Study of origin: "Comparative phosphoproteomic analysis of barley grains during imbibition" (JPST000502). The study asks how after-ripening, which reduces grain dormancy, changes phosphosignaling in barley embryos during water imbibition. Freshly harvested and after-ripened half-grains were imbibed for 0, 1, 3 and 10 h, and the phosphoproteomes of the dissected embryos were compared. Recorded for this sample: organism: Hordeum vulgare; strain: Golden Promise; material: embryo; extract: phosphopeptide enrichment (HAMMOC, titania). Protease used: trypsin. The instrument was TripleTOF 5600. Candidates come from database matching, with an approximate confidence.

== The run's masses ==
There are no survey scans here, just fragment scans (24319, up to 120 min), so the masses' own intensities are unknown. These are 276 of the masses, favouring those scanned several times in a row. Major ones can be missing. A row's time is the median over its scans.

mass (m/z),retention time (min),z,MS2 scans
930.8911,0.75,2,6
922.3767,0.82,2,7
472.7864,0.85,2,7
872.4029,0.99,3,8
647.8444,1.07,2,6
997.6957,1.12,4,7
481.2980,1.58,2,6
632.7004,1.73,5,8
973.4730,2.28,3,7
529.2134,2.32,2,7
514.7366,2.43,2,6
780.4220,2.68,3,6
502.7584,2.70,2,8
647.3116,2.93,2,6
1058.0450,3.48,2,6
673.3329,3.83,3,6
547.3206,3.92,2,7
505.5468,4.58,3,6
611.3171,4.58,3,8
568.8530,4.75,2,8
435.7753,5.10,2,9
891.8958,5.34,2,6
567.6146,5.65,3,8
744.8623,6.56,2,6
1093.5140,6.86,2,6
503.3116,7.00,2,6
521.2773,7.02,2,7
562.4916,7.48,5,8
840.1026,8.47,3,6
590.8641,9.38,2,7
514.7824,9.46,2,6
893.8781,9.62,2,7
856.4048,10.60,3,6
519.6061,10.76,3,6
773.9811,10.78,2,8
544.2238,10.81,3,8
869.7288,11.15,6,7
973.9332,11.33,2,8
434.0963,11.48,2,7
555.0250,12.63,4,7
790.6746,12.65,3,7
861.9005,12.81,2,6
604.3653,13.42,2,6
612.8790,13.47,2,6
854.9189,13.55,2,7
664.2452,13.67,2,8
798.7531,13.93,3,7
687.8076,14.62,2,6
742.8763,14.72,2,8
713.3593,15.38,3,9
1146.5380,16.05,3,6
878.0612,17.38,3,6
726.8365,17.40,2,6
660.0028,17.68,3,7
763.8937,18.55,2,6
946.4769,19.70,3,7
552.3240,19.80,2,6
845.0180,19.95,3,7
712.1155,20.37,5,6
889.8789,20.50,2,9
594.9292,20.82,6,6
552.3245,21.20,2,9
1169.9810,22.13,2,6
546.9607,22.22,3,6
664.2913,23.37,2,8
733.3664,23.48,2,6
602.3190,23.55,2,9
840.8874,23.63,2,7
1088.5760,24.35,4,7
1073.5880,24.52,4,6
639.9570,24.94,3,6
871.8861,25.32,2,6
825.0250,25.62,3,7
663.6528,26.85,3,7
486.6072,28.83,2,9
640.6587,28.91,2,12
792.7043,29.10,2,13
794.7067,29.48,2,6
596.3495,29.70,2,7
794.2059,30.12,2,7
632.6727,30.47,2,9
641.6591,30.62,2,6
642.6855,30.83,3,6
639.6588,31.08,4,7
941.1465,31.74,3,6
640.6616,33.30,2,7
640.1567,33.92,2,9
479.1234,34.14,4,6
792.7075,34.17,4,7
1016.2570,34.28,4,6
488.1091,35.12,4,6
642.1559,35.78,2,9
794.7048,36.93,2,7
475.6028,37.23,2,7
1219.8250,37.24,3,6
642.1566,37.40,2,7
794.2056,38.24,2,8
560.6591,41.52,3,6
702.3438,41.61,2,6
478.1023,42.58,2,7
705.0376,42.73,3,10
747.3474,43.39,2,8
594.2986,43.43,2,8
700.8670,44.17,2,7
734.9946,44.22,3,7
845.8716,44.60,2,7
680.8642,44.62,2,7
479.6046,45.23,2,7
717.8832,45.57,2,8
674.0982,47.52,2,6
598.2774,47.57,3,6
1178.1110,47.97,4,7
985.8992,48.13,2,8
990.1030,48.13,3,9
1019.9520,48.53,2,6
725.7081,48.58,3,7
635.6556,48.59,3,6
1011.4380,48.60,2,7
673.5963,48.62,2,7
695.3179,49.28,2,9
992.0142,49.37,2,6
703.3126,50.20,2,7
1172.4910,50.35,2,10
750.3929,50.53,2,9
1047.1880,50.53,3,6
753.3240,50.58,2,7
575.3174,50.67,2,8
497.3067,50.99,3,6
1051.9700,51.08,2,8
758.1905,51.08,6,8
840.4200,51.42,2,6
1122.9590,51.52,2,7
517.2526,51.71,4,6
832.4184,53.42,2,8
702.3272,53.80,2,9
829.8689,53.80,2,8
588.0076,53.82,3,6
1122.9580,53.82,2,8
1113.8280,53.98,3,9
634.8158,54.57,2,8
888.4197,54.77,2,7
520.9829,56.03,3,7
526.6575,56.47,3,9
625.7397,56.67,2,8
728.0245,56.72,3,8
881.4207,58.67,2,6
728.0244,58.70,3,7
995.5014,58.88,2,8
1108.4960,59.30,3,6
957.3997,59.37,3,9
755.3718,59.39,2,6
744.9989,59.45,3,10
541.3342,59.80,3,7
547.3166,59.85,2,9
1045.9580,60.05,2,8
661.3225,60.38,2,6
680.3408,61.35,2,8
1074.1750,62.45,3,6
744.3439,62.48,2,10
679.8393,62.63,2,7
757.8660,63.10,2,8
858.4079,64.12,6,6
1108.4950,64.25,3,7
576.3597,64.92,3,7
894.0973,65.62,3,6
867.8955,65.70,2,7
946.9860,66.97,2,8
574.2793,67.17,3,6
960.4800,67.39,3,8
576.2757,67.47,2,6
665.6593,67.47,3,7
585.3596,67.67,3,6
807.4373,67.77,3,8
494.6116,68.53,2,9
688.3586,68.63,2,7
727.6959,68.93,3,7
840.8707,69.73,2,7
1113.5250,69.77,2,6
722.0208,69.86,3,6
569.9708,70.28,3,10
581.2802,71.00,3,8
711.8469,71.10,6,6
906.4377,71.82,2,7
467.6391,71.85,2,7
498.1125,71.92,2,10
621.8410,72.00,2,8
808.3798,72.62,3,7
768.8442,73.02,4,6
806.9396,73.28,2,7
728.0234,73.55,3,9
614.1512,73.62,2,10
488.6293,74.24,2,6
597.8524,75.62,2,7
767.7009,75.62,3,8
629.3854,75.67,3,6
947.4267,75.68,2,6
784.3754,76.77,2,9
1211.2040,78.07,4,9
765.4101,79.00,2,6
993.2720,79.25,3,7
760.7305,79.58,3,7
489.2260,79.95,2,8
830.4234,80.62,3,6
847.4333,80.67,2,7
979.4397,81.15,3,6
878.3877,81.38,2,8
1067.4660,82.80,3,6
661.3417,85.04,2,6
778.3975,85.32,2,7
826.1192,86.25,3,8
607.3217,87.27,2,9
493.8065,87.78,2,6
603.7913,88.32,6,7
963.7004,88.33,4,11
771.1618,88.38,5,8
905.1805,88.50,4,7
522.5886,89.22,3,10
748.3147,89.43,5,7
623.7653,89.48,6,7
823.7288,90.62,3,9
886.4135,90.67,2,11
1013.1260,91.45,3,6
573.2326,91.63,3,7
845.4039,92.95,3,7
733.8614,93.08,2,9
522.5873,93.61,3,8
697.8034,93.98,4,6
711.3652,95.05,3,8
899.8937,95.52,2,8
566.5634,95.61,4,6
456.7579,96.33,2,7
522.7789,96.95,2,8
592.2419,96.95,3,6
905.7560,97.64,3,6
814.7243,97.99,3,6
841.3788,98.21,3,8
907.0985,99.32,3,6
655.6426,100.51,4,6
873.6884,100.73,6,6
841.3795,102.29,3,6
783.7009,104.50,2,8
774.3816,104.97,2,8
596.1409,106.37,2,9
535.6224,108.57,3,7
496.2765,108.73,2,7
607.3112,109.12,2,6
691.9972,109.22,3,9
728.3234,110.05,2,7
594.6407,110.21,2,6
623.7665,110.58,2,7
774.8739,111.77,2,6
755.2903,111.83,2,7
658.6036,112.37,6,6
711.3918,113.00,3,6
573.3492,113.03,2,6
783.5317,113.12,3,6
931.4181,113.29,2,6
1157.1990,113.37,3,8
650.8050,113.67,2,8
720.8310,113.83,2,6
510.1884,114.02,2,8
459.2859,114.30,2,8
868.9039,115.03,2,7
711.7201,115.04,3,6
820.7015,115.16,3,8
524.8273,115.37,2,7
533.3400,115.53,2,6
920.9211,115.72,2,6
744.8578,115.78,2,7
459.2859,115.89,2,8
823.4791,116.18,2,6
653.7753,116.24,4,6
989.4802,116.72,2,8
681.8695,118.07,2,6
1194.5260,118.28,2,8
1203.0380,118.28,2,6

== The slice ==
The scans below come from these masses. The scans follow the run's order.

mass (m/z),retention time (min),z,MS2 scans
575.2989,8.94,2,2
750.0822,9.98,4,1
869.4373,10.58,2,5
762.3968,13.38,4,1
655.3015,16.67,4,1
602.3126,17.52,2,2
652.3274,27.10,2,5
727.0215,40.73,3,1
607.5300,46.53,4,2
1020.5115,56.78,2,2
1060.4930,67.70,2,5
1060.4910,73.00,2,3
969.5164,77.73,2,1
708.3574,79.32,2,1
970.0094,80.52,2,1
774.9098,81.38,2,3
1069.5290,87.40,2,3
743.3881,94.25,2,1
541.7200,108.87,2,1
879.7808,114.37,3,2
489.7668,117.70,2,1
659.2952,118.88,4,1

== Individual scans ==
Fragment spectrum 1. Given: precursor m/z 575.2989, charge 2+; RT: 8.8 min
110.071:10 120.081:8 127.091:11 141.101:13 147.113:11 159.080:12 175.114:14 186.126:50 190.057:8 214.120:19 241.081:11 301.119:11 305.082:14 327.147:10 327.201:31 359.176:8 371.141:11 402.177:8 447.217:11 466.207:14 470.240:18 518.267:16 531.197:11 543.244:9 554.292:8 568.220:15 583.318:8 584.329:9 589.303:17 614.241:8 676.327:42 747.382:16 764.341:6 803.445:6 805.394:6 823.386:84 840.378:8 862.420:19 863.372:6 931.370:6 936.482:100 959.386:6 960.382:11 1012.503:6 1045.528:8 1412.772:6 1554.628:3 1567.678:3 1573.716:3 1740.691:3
Peak identities:
- immonium F, 120.081
- y1, 147.113
- a2, 186.126
- b2, 214.120
- b3, 327.201
- y4, 447.217
- y10++, 518.267
- y6, 589.303
- y7, 676.327
- y8-H2O, 805.394
- y8, 823.386
- y9, 936.482
Best hit: NVIFSAADNAK
Conf.: almost certain, 99%

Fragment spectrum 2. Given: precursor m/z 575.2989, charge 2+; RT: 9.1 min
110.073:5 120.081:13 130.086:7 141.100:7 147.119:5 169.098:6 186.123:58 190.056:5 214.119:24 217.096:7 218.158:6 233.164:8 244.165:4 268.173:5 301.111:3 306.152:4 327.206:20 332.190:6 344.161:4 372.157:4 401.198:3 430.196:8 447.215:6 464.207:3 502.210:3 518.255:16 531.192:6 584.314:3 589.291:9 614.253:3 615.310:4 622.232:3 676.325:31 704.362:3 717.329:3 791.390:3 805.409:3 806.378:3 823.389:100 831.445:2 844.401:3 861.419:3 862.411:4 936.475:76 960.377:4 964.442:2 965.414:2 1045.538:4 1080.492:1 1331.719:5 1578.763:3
The same precursor as scan 1 and at about the same time. Shared peaks include scan 1's b2, b3, y4, y6, y7, y8 and y9.
Peak identities:
- immonium F, 120.081
- y1-NH3, 130.086
- a2, 186.123
- b2, 214.119
- internal ADN, 301.111
- b3, 327.206
- y3, 332.190
- y4-NH3, 430.196
- y4, 447.215
- y5, 518.255
- y6, 589.291
- b6-NH3, 615.310
- y7, 676.325
- y8-NH3, 806.378
- y8, 823.389
- y9, 936.475
Best hit: NVIFSAADNAK
Conf.: almost certain, 99%

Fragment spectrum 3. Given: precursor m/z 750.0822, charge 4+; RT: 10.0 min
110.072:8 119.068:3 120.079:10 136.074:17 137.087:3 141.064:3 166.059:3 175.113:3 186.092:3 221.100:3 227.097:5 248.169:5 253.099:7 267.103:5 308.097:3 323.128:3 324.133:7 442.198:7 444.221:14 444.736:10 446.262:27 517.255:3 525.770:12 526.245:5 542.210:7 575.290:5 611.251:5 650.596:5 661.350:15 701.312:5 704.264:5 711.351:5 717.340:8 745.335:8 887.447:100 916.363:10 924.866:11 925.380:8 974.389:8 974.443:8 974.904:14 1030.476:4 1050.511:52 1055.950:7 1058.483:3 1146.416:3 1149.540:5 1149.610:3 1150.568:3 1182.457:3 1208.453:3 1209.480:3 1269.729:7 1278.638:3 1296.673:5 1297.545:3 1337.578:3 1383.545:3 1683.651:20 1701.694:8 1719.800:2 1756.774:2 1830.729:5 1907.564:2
Peak identities:
- immonium H, 110.072
- immonium F, 120.079
- immonium Y, 136.074
- b3, 324.133
- y8++, 444.221
- y4, 446.262
- y9-NH3++, 517.255
- y10++, 575.290
- y6, 661.350
- a7, 717.340
- b7, 745.335
- y8, 887.447
- b17-NH3++, 916.363
- b17++, 924.866
- b18++, 974.389
- y9, 1050.511
- b19++, 1055.950
- y11-H2O, 1278.638
- y11, 1296.673
- y24++, 1337.578
- b16-H2O, 1683.651
- b17-H2O, 1830.729
Best hit: DHANAHVSDSM[+15.9949]M[+15.9949]TNASFVYPENTPTTK
Conf.: highly likely, 90%

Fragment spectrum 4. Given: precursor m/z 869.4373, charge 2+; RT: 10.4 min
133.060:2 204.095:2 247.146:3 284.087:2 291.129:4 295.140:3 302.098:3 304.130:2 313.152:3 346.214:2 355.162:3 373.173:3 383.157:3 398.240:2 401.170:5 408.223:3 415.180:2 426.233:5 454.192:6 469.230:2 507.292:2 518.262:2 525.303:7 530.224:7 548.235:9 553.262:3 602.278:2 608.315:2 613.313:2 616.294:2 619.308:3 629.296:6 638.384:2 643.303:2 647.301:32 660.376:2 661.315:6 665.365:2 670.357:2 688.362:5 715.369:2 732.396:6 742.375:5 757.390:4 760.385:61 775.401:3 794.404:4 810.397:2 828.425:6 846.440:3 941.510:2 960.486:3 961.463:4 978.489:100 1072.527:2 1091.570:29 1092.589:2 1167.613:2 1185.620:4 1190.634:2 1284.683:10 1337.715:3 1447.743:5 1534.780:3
Peak identities:
- y1, 133.060
- y2, 204.095
- internal VF, 247.146
- b3-H2O, 284.087
- y3, 291.129
- b3, 302.098
- internal PAGS, 313.152
- internal VFV, 346.214
- a4, 373.173
- b4-H2O, 383.157
- b4, 401.170
- internal PAGSI, 426.233
- y4, 454.192
- internal PAGSIV, 525.303
- b5-H2O, 530.224
- b5, 548.235
- y5, 553.262
- a6, 619.308
- b6-H2O, 629.296
- b6, 647.301
- a7, 732.396
- b7-H2O, 742.375
- b7, 760.385
- y8, 810.397
- y10-H2O, 960.486
- y10-NH3, 961.463
- y10, 978.489
- b11, 1072.527
- y11, 1091.570
- b12-H2O, 1167.613
- b12, 1185.620
- y12, 1190.634
- b13, 1284.683
- y13, 1337.715
- b14, 1447.743
- b15, 1534.780
Best hit: EGDVFVIPAGSIVYSAN
Conf.: almost certain, 99%

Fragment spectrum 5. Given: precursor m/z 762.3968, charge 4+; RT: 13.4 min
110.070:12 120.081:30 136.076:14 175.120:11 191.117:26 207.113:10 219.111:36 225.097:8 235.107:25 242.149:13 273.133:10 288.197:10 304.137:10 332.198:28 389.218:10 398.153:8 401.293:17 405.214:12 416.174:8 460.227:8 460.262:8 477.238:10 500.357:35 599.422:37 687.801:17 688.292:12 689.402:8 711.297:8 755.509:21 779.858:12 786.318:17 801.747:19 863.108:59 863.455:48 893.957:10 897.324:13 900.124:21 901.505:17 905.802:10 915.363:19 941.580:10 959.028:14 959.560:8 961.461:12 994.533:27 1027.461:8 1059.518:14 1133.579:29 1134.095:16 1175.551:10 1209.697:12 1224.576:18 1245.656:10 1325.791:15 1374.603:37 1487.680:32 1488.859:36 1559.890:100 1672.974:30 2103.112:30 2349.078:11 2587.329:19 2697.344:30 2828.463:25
Peak identities:
- immonium H, 110.070
- immonium F, 120.081
- immonium Y, 136.076
- y1, 175.120
- a2, 191.117
- internal AY-CO, 207.113
- b2, 219.111
- internal SH, 225.097
- internal AY, 235.107
- internal LQ, 242.149
- b3, 332.198
- internal FLQ, 389.218
- y3, 401.293
- b4, 460.262
- internal EIAY, 477.238
- y4, 500.357
- y5, 599.422
- b12++, 687.801
- y7, 755.509
- b14++, 779.858
- y21+++, 801.747
- y23+++, 863.108
- y16++, 901.505
- y24+++, 905.802
- y9, 941.580
- y17++, 959.028
- y18++, 994.533
- y20++, 1133.579
- y11-NH3, 1209.697
- b22++, 1224.576
- y22++, 1245.656
- y12, 1325.791
- b12, 1374.603
- b13, 1487.680
- y13, 1488.859
- y14, 1559.890
- y15, 1672.974
- y19, 2103.112
- b21, 2349.078
- y23, 2587.329
- y24-H2O, 2697.344
- y25, 2828.463
Best hit: AFLQPSHYDADEIAYVREGEGVVVLLR
Conf.: almost certain, 99%

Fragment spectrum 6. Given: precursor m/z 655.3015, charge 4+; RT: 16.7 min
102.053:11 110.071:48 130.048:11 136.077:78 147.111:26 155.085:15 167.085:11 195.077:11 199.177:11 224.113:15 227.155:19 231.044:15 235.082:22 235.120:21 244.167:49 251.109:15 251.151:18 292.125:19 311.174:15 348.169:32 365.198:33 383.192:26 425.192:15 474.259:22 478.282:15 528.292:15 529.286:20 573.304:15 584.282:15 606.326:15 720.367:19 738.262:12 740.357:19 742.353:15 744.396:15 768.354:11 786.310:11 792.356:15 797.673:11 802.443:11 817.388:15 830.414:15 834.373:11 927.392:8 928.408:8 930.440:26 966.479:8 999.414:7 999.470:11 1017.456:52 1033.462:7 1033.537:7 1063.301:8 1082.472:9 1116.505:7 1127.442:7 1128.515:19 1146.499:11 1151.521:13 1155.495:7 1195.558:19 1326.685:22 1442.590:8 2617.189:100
Peak identities:
- immonium H, 110.071
- immonium Y, 136.077
- y1, 147.111
- b2, 235.120
- internal PGID, 383.192
- b4-H3PO4, 474.259
- y4, 528.292
- b14-H2O++, 792.356
- b8-H3PO4, 830.414
- b8, 928.408
- y8, 930.440
- y9-H2O, 999.470
- y9, 1017.456
- b10, 1082.472
- y10-NH3, 1128.515
- b11, 1195.558
Best hit: HPRT[+79.9663]PTSAPGIDYQSADSEHLMK
Conf.: more likely than not, 70%
Could also be: HPRTPTS[+79.9663]APGIDYQSADSEHLMK (less likely, 10%); HPRTPT[+79.9663]SAPGIDYQSADSEHLMK (less likely, 5%)
Same sequence; the site is what is uncertain.

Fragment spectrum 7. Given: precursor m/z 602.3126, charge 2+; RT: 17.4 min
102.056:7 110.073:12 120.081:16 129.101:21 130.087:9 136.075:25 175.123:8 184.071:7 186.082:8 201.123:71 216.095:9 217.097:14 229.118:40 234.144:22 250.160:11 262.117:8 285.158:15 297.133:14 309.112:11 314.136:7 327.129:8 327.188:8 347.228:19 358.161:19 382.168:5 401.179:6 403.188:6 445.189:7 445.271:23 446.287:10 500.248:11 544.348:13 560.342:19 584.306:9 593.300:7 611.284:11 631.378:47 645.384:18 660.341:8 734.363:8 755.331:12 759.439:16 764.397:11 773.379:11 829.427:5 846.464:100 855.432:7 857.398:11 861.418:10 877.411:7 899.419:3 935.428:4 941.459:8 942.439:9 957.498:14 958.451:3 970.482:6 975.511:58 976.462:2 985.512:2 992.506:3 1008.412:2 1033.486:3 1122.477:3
Peak identities:
- immonium E, 102.056
- y1-H2O, 129.101
- y1-NH3, 130.087
- a2, 201.123
- b2, 229.118
- y2, 234.144
- internal ANV, 285.158
- y3, 347.228
- b3, 358.161
- internal SQAN, 401.179
- b4, 445.189
- y5, 560.342
- prec-H2O++, 593.300
- y6, 631.378
- y7, 759.439
- y8, 846.464
- b8, 857.398
- y9-H2O, 957.498
- b9, 970.482
- y9, 975.511
Best hit: DLESQANVLSK
Conf.: almost certain, 99%

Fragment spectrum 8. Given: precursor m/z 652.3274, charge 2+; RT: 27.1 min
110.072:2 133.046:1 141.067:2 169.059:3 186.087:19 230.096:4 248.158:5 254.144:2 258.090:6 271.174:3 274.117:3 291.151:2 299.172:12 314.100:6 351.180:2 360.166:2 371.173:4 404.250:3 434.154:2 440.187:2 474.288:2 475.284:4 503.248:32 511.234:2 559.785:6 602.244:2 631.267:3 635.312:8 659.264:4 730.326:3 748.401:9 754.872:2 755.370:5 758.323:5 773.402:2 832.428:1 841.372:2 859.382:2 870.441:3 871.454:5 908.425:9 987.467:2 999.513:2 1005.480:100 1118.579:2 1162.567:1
Peak identities:
- b2-NH3, 169.059
- b2, 186.087
- internal PC[+57.0215]-CO, 230.096
- y2, 248.158
- internal PC[+57.0215], 258.090
- a3, 271.174
- b3, 299.172
- internal IPC[+57.0215], 371.173
- y4, 404.250
- internal C[+57.0215]LC[+57.0215], 434.154
- y5, 475.284
- y9++, 503.248
- y10++, 559.785
- internal PC[+57.0215]LC[+57.0215]A, 602.244
- y6, 635.312
- internal PC[+57.0215]LC[+57.0215]AG, 659.264
- y7, 748.401
- y8, 908.425
- y9-H2O, 987.467
- y9, 1005.480
- y10, 1118.579
Best hit: ANIPC[+57.0215]LC[+57.0215]AGVTK
Conf.: almost certain, 99%

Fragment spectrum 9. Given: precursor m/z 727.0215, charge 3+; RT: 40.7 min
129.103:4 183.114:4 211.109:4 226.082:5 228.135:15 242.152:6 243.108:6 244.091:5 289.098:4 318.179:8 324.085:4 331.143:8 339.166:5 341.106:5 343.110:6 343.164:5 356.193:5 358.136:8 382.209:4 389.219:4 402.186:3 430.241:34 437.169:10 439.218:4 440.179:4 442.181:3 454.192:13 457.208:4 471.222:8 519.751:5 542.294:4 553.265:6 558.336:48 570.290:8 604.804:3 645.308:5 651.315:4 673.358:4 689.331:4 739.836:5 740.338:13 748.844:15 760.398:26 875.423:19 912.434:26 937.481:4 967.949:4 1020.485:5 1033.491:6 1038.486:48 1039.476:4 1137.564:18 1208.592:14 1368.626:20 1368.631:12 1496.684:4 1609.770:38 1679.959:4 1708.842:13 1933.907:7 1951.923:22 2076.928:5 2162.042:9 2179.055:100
Peak identities:
- b2-NH3, 211.109
- b2, 228.135
- internal LQ, 242.152
- internal NQ, 243.108
- internal QD, 244.091
- internal QC[+57.0215], 289.098
- internal C[+57.0215]AV, 331.143
- b3-NH3, 339.166
- internal QDV, 343.164
- b3, 356.193
- internal NQD, 358.136
- y4, 430.241
- b4-NH3, 454.192
- internal NQDV, 457.208
- b4, 471.222
- y9++, 519.751
- a5, 542.294
- b5-NH3, 553.265
- y5, 558.336
- b5, 570.290
- y11++, 604.804
- y17+++, 651.315
- y6, 673.358
- y18+++, 689.331
- y13-H2O++, 739.836
- y13-NH3++, 740.338
- y13++, 748.844
- y7, 760.398
- y8, 875.423
- y16++, 912.434
- y17-NH3++, 967.949
- y9-H2O, 1020.485
- y18++, 1033.491
- y9, 1038.486
- y10, 1137.564
- y11, 1208.592
- y12, 1368.626
- y13, 1496.684
- y14, 1609.770
- y15, 1708.842
- b17, 1933.907
- y17, 1951.923
- prec, 2179.055
Best hit: LNQDVLQC[+57.0215]AVYDSDKPSAR
Conf.: almost certain, 99%

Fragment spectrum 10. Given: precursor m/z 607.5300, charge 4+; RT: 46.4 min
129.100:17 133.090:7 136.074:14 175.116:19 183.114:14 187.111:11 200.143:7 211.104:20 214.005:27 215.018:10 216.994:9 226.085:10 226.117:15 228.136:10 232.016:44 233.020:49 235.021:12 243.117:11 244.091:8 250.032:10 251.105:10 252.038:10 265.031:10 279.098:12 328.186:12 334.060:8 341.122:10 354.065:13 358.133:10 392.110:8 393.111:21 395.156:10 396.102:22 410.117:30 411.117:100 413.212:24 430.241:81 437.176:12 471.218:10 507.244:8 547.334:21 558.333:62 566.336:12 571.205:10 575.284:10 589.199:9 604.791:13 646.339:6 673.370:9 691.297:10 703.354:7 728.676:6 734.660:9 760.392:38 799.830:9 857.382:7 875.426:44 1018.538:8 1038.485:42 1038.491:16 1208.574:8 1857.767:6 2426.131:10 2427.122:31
Relative to scan 9, this peptide measures about 248.05 Da heavier. The peaks in common include that scan's y4, y5, y6, y7, y8, y9, y11 and y11++.
Peak identities:
- immonium Y, 136.074
- y1, 175.116
- a2, 200.143
- b2-NH3, 211.104
- b2, 228.136
- y6-H2O++, 328.186
- internal NQD, 358.133
- y4-NH3, 413.212
- y4, 430.241
- b4, 471.218
- y5, 558.333
- y11++, 604.791
- y6, 673.370
- y16+++, 691.297
- y7, 760.392
- y12-H2O++, 799.830
- y8, 875.426
- y9, 1038.485
- y11, 1208.574
Best hit: LNQDVLQC[+305.0682]AVYDSDKPSAR
Conf.: highly likely, 85%

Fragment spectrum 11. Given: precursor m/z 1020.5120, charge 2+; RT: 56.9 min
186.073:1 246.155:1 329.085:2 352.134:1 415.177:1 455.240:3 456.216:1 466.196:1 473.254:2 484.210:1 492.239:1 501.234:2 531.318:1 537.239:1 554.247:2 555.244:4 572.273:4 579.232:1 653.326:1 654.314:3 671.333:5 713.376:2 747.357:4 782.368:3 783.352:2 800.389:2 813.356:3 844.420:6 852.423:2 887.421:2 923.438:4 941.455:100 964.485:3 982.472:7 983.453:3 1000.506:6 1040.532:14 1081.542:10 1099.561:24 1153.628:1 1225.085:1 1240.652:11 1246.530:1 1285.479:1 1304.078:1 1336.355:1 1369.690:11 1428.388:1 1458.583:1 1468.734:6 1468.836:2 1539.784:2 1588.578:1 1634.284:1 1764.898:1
Peak identities:
- b5-NH3, 484.210
- y4, 492.239
- b5, 501.234
- b6-H2O, 554.247
- b6-NH3, 555.244
- b6, 572.273
- b7-H2O, 653.326
- b7-NH3, 654.314
- b7, 671.333
- y7, 747.357
- b8-H2O, 782.368
- b8-NH3, 783.352
- b8, 800.389
- y8, 844.420
- b9, 887.421
- y9-H2O, 923.438
- y9, 941.455
- b10-H2O, 982.472
- b10-NH3, 983.453
- b10, 1000.506
- y10, 1040.532
- b11-H2O, 1081.542
- b11, 1099.561
- y11, 1153.628
- y12, 1240.652
- y13, 1369.690
- y14, 1468.734
- y15, 1539.784
- b18, 1764.898
Best hit: SENGLAVESIVPPPASSEEK
Conf.: almost certain, 99%

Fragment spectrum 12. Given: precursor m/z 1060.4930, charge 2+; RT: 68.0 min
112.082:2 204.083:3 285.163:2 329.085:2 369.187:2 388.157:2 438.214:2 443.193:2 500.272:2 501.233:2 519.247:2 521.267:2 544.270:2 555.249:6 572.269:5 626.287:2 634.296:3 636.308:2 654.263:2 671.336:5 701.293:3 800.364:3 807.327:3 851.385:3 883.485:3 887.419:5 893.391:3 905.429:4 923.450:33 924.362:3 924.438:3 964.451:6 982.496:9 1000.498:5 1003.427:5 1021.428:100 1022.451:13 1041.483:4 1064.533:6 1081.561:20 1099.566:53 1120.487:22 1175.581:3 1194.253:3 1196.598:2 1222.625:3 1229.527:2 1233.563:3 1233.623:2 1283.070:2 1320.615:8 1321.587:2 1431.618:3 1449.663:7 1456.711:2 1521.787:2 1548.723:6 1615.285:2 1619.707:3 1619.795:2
Against scan 11, this peptide measures about 79.96 Da heavier. Recurring here: scan 11's b5, b6, b7, b9, b10 and b11. Shifted by that mass: scan 11's y8 to 924.362, y9 to 1021.428, y10 to 1120.487, y11 to 1233.563, y12 to 1320.615.
Peak identities:
- b5, 501.233
- a6, 544.270
- b6-NH3, 555.249
- b6, 572.269
- b7, 671.336
- b9, 887.419
- y9-H3PO4, 923.450
- y8, 924.362
- b10-H2O, 982.496
- b10, 1000.498
- y9-H2O, 1003.427
- y9, 1021.428
- b11-H2O, 1081.561
- b11, 1099.566
- y10, 1120.487
- b12, 1196.598
- y12-H3PO4, 1222.625
- y11, 1233.563
- y12, 1320.615
- y13, 1449.663
- y15-H3PO4, 1521.787
- y14, 1548.723
Best hit: SENGLAVESIVPPPASS[+79.9663]EEK
Conf.: about even, 50%
Could also be: SENGLAVESIVPPPAS[+79.9663]SEEK (about even, 40%)
Same sequence; the site is what is uncertain.

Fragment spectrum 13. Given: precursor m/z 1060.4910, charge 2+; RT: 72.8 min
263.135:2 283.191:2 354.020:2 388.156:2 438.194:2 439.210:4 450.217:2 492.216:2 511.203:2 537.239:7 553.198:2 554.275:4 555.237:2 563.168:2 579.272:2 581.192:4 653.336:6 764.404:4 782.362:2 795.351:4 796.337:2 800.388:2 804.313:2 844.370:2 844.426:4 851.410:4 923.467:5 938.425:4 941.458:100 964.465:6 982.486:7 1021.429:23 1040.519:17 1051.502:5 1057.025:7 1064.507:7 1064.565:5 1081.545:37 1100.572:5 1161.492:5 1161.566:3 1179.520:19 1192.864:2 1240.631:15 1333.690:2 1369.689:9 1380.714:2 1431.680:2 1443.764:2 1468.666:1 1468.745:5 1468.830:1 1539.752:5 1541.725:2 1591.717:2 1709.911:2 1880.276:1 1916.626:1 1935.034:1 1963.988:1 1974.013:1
Against scan 11, the neutral mass is about 79.96 Da heavier. Recurring here: that scan's y9, y10, y12, y13 and y14. Shifted by that mass: scan 11's b5 to 581.192, b11 to 1179.520.
Peak identities:
- a5, 553.198
- y5, 579.272
- b5, 581.192
- b7-H3PO4, 653.336
- b8-H3PO4, 782.362
- y9, 941.458
- b10-H3PO4, 982.486
- y10, 1040.519
- prec-H2O++, 1051.502
- b11-H3PO4, 1081.545
- b11, 1179.520
- y12, 1240.631
- y13, 1369.689
- b15-H3PO4, 1443.764
- y14, 1468.745
- b15, 1541.725
- y17, 1709.911
Best hit: S[+79.9663]ENGLAVESIVPPPASSEEK
Conf.: highly likely, 90%

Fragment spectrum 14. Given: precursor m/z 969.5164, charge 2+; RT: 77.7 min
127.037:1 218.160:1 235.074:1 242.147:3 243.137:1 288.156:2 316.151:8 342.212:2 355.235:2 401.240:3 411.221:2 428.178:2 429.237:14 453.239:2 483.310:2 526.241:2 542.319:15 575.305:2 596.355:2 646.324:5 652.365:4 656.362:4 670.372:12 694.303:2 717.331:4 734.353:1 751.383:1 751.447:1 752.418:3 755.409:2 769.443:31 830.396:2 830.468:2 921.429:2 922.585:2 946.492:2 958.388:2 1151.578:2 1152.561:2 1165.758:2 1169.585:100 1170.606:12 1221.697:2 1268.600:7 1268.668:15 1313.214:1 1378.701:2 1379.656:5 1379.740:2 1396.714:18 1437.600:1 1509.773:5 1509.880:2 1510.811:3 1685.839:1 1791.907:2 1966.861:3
Peak identities:
- a3, 288.156
- b3, 316.151
- internal LIQ, 355.235
- a4, 401.240
- b4-H2O, 411.221
- b4, 429.237
- b5, 542.319
- y8, 646.324
- b6-H2O, 652.365
- b6, 670.372
- b7-H2O, 751.447
- b7-NH3, 752.418
- y17++, 755.409
- b7, 769.443
- y14-H2O, 1151.578
- y14-NH3, 1152.561
- y14, 1169.585
- b12, 1221.697
- y15, 1268.668
- y16-H2O, 1378.701
- y16, 1396.714
- y17, 1509.773
- b20, 1791.907
Best hit: SDILIQVPNGALAGGGGEAAK
Conf.: highly likely, 90%

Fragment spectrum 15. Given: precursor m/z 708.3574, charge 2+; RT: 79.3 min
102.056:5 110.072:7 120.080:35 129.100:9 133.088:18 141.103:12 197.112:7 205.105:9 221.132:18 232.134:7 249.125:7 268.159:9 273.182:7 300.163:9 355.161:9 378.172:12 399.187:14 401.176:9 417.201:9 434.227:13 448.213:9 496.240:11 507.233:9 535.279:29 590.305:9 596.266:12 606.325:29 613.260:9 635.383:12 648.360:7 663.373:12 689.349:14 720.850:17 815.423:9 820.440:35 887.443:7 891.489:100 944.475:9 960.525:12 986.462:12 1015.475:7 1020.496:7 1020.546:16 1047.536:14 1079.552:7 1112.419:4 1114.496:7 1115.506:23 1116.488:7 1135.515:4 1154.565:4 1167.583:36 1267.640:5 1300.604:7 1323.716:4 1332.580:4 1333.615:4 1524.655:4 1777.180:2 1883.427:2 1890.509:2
Peak identities:
- immonium F, 120.080
- a2, 221.132
- b2, 249.125
- b3-H2O, 378.172
- y4-NH3, 417.201
- y4, 434.227
- b4-H2O, 507.233
- y5, 535.279
- b5, 596.266
- y6, 606.325
- y7-H2O, 689.349
- y8, 820.440
- y9, 891.489
- y10, 1020.546
- b11, 1154.565
- y11, 1167.583
Best hit: FTFEALTATTASR
Conf.: highly likely, 90%

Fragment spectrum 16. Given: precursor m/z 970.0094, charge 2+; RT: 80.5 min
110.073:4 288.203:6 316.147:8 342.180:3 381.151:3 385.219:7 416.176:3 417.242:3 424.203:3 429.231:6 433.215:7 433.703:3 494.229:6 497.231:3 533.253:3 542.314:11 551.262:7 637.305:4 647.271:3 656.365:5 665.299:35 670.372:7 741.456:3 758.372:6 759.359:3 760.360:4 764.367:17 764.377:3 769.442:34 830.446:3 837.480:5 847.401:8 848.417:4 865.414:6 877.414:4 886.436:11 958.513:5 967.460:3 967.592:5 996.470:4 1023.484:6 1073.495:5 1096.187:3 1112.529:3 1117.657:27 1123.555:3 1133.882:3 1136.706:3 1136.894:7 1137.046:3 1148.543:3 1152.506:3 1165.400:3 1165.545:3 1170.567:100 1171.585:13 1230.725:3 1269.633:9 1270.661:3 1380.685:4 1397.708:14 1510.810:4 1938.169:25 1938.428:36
Peak identities: no ion series assigned
Best hit: not identified

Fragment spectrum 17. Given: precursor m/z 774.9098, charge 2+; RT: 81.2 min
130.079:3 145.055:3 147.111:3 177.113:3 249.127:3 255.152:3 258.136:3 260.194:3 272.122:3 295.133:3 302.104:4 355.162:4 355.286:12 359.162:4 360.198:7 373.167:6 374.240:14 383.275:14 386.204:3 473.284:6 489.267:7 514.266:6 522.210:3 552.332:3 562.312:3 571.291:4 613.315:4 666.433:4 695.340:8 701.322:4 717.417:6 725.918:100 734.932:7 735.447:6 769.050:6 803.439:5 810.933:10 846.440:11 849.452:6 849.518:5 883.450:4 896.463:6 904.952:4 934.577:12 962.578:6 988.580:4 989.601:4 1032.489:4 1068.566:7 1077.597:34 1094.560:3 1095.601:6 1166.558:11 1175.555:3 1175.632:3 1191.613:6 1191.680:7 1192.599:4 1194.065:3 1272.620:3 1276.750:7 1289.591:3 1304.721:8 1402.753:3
Peak identities:
- y1, 147.111
- y2, 260.194
- a3, 355.286
- y3, 374.240
- b3, 383.275
- y4, 489.267
- b6, 666.433
- prec-H3PO4++, 725.918
- b7-H3PO4, 735.447
- b9-H3PO4, 962.578
- y10-H3PO4, 1068.566
- b10-H3PO4, 1077.597
- y10, 1166.558
- b11-NH3, 1272.620
- b12-H3PO4, 1304.721
Best hit: RLIPSVS[+79.9663]NIDNLK
Conf.: highly likely, 90%
Could also be: RLIPS[+79.9663]VSNIDNLK (less likely, 10%)
Same sequence; the site is what is uncertain.

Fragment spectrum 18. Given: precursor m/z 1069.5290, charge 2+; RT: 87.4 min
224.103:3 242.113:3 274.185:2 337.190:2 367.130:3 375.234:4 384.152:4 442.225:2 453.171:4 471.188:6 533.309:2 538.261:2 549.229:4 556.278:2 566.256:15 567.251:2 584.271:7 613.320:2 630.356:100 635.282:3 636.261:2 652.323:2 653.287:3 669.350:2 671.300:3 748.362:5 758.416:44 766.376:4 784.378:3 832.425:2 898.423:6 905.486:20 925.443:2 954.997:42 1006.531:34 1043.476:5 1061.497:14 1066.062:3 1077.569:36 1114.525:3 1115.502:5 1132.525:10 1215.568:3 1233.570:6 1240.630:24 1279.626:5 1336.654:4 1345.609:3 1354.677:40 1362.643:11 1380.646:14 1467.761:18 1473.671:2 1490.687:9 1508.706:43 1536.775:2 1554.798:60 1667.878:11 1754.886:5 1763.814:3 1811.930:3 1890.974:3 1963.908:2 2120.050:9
Peak identities:
- internal PGS-H2O, 224.103
- internal PGS, 242.113
- y2, 274.185
- b4-NH3, 367.130
- y3, 375.234
- b4, 384.152
- b5-H2O, 453.171
- b5, 471.188
- y5, 533.309
- b6-H2O, 566.256
- b6, 584.271
- y6, 630.356
- b7-H2O, 653.287
- b7, 671.300
- y7, 758.416
- b8-H2O, 766.376
- b8, 784.378
- b9, 898.423
- y8, 905.486
- y18++, 954.997
- y9, 1006.531
- b10-H2O, 1043.476
- b10, 1061.497
- y10, 1077.569
- b11-H2O, 1114.525
- b11-NH3, 1115.502
- b11, 1132.525
- b12-H2O, 1215.568
- b12, 1233.570
- y11, 1240.630
- y12-H2O, 1336.654
- y12, 1354.677
- b13-H2O, 1362.643
- b13, 1380.646
- y13, 1467.761
- b14-H2O, 1490.687
- b14, 1508.706
- y14-H2O, 1536.775
- y14, 1554.798
- y15, 1667.878
- y16, 1754.886
- b17, 1763.814
- y17, 1811.930
- y18-H2O, 1890.974
Best hit: DNPGSISLNYATFQPGTTVR
Conf.: almost certain, 99%

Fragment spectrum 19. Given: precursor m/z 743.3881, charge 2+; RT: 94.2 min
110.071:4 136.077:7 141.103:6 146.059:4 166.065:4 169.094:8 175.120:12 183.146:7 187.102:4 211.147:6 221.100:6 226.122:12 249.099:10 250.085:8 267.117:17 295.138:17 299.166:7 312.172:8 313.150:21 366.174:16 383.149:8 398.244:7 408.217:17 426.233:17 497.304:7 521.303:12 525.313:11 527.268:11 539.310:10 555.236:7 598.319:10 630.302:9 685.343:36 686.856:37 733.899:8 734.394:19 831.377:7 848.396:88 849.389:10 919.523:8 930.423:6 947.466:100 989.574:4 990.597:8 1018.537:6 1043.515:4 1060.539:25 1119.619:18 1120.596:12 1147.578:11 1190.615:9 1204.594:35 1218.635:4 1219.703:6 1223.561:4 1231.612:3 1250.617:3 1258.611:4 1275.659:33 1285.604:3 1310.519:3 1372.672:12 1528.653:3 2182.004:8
Peak identities:
- immonium H, 110.071
- immonium Y, 136.077
- y1, 175.120
- a2, 183.146
- b2, 211.147
- y2, 312.172
- internal PAGS, 313.150
- b5-H2O, 408.217
- b5, 426.233
- b6-H2O, 521.303
- y4, 527.268
- b6, 539.310
- y6, 685.343
- y13++, 686.856
- prec-H2O++, 734.394
- y7-NH3, 831.377
- y7, 848.396
- y8, 947.466
- y9-NH3, 1043.515
- y9, 1060.539
- y10, 1147.578
- y11, 1204.594
- y12-NH3, 1258.611
- y12, 1275.659
- y13, 1372.672
Best hit: IPAGSIVYSANTHR
Conf.: highly likely, 90%

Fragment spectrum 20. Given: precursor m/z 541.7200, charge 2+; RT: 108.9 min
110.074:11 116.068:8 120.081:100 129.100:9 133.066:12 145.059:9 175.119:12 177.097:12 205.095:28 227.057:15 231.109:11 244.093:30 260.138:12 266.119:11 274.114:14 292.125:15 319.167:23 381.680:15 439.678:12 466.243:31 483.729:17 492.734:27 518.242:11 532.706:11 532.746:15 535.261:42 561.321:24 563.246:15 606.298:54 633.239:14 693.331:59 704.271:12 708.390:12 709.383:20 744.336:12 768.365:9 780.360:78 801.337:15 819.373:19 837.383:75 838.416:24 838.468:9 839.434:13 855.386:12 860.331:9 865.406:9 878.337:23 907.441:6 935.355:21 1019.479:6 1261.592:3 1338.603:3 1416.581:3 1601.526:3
Peak identities:
- immonium F, 120.081
- internal GS, 145.059
- y1, 175.119
- b2, 205.095
- b3-H2O, 274.114
- b3, 292.125
- y3, 319.167
- y8++, 439.678
- y4, 466.243
- prec-H3PO4++, 492.734
- prec-H2O++, 532.706
- y5-H3PO4, 535.261
- y6-H3PO4, 606.298
- y5, 633.239
- y7-H3PO4, 693.331
- y6, 704.271
- y8-H3PO4, 780.360
- y9-H3PO4, 837.383
- y8-H2O, 860.331
- y8, 878.337
- y9, 935.355
Best hit: FGSSAS[+79.9663]FGSR
Conf.: highly likely, 95%

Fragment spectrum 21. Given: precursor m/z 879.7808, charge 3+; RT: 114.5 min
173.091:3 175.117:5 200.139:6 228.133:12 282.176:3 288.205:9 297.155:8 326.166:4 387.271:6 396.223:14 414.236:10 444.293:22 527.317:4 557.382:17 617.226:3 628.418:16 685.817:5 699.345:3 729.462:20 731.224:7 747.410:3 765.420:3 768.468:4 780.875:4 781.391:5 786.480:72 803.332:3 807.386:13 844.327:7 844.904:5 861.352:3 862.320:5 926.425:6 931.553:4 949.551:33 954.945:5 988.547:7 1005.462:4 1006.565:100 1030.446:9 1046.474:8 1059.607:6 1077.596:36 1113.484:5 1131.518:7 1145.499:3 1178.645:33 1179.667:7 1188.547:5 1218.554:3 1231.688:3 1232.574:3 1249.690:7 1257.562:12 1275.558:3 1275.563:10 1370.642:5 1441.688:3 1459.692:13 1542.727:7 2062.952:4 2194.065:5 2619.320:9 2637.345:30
Peak identities:
- internal AT, 173.091
- y1, 175.117
- a2, 200.139
- b2, 228.133
- y2, 288.205
- b3-H2O, 297.155
- y3, 387.271
- b4-H2O, 396.223
- b4, 414.236
- y4, 444.293
- b5, 527.317
- y5, 557.382
- y6, 628.418
- b13-H2O++, 685.817
- y7, 729.462
- b7-H2O, 747.410
- b7, 765.420
- y8-H2O, 768.468
- b15++, 780.875
- y8, 786.480
- b16-H2O++, 807.386
- b17++, 844.904
- b18++, 926.425
- y9-H2O, 931.553
- y9, 949.551
- b19++, 954.945
- y10-H2O, 988.547
- b20++, 1005.462
- y10, 1006.565
- b9, 1030.446
- y11-H2O, 1059.607
- y11, 1077.596
- b10-H2O, 1113.484
- b10, 1131.518
- y12, 1178.645
- b11, 1188.547
- y13-H2O, 1231.688
- y13, 1249.690
- b12-H2O, 1257.562
- b12, 1275.563
- b13-H2O, 1370.642
- b14-H2O, 1441.688
- b14, 1459.692
- b15-H2O, 1542.727
- b21-H2O, 2062.952
- b22, 2194.065
- prec, 2637.345
Best hit: NISVLTHC[+47.9847]NTGSLATAGYGTALGVIR
Conf.: highly likely, 85%

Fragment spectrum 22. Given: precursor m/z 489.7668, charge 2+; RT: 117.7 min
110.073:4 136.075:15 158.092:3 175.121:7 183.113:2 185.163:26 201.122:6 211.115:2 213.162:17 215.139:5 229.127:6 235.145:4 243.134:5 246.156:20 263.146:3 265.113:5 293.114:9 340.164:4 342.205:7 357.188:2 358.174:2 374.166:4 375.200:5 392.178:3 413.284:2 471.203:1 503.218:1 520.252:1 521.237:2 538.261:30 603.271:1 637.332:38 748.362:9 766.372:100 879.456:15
Peak identities:
- immonium Y, 136.075
- y1-NH3, 158.092
- y1, 175.121
- a2, 185.163
- b2, 213.162
- internal LE-CO, 215.139
- y2-NH3, 229.127
- internal LE, 243.134
- y2, 246.156
- internal YE, 293.114
- b3, 342.205
- y3-H2O, 357.188
- y3-NH3, 358.174
- y3, 375.200
- y4-H2O, 520.252
- y4-NH3, 521.237
- y4, 538.261
- y5, 637.332
- y6-H2O, 748.362
- y6, 766.372
- y7, 879.456
Best hit: VLEVYEAR
Conf.: almost certain, 99%

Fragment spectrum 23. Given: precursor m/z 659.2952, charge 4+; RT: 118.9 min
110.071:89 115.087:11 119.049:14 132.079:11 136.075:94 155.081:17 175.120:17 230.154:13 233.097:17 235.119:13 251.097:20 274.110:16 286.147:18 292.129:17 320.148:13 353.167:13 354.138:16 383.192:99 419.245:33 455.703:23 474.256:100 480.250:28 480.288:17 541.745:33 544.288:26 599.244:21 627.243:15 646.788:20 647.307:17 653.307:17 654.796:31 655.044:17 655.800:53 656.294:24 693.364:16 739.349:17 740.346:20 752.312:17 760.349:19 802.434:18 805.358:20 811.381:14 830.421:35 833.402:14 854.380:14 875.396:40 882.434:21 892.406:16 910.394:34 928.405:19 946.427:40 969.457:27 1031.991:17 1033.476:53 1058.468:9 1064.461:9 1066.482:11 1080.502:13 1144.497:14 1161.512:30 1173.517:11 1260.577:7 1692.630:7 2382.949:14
Peak identities:
- immonium H, 110.071
- immonium Y, 136.075
- internal PG, 155.081
- b2, 235.119
- internal YQ, 292.129
- internal PGID, 383.192
- b8-H2O++, 455.703
- b4-H3PO4, 474.256
- b10++, 541.745
- y4, 544.288
- b12-H2O++, 646.788
- prec-H2O++++, 654.796
- prec-NH3++++, 655.044
- b12++, 655.800
- b6-H2O, 752.312
- y14++, 805.358
- b8-H3PO4, 830.421
- y7, 875.396
- y8-CH4SO, 882.434
- b8-H2O, 910.394
- b8, 928.405
- y8, 946.427
- y19++, 1031.991
- y9, 1033.476
- b10-H2O, 1064.461
- y10-NH3, 1144.497
- y10, 1161.512
Best hit: HPRT[+79.9663]PTSAPGIDYQSADSEHLM[+15.9949]K
Conf.: highly likely, 90%

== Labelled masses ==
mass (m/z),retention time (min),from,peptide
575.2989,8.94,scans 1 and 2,NVIFSAADNAK
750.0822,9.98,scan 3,DHANAHVSDSM[+15.9949]M[+15.9949]TNASFVYPENTPTTK
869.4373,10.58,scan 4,EGDVFVIPAGSIVYSAN
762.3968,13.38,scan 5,AFLQPSHYDADEIAYVREGEGVVVLLR
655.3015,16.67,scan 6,HPRT[+79.9663]PTSAPGIDYQSADSEHLMK (site uncertain)
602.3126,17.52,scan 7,DLESQANVLSK
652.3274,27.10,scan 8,ANIPC[+57.0215]LC[+57.0215]AGVTK
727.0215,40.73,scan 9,LNQDVLQC[+57.0215]AVYDSDKPSAR
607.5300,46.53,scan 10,LNQDVLQC[+305.0682]AVYDSDKPSAR
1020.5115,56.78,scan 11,SENGLAVESIVPPPASSEEK
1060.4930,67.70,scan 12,SENGLAVESIVPPPASS[+79.9663]EEK (site uncertain)
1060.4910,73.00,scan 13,S[+79.9663]ENGLAVESIVPPPASSEEK
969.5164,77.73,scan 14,SDILIQVPNGALAGGGGEAAK
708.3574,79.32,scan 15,FTFEALTATTASR
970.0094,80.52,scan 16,unknown
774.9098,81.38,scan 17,RLIPSVS[+79.9663]NIDNLK (site uncertain)
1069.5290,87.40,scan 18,DNPGSISLNYATFQPGTTVR
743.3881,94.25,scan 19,IPAGSIVYSANTHR
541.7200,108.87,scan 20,FGSSAS[+79.9663]FGSR
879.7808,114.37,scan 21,NISVLTHC[+47.9847]NTGSLATAGYGTALGVIR
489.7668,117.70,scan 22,VLEVYEAR
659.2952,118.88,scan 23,HPRT[+79.9663]PTSAPGIDYQSADSEHLM[+15.9949]K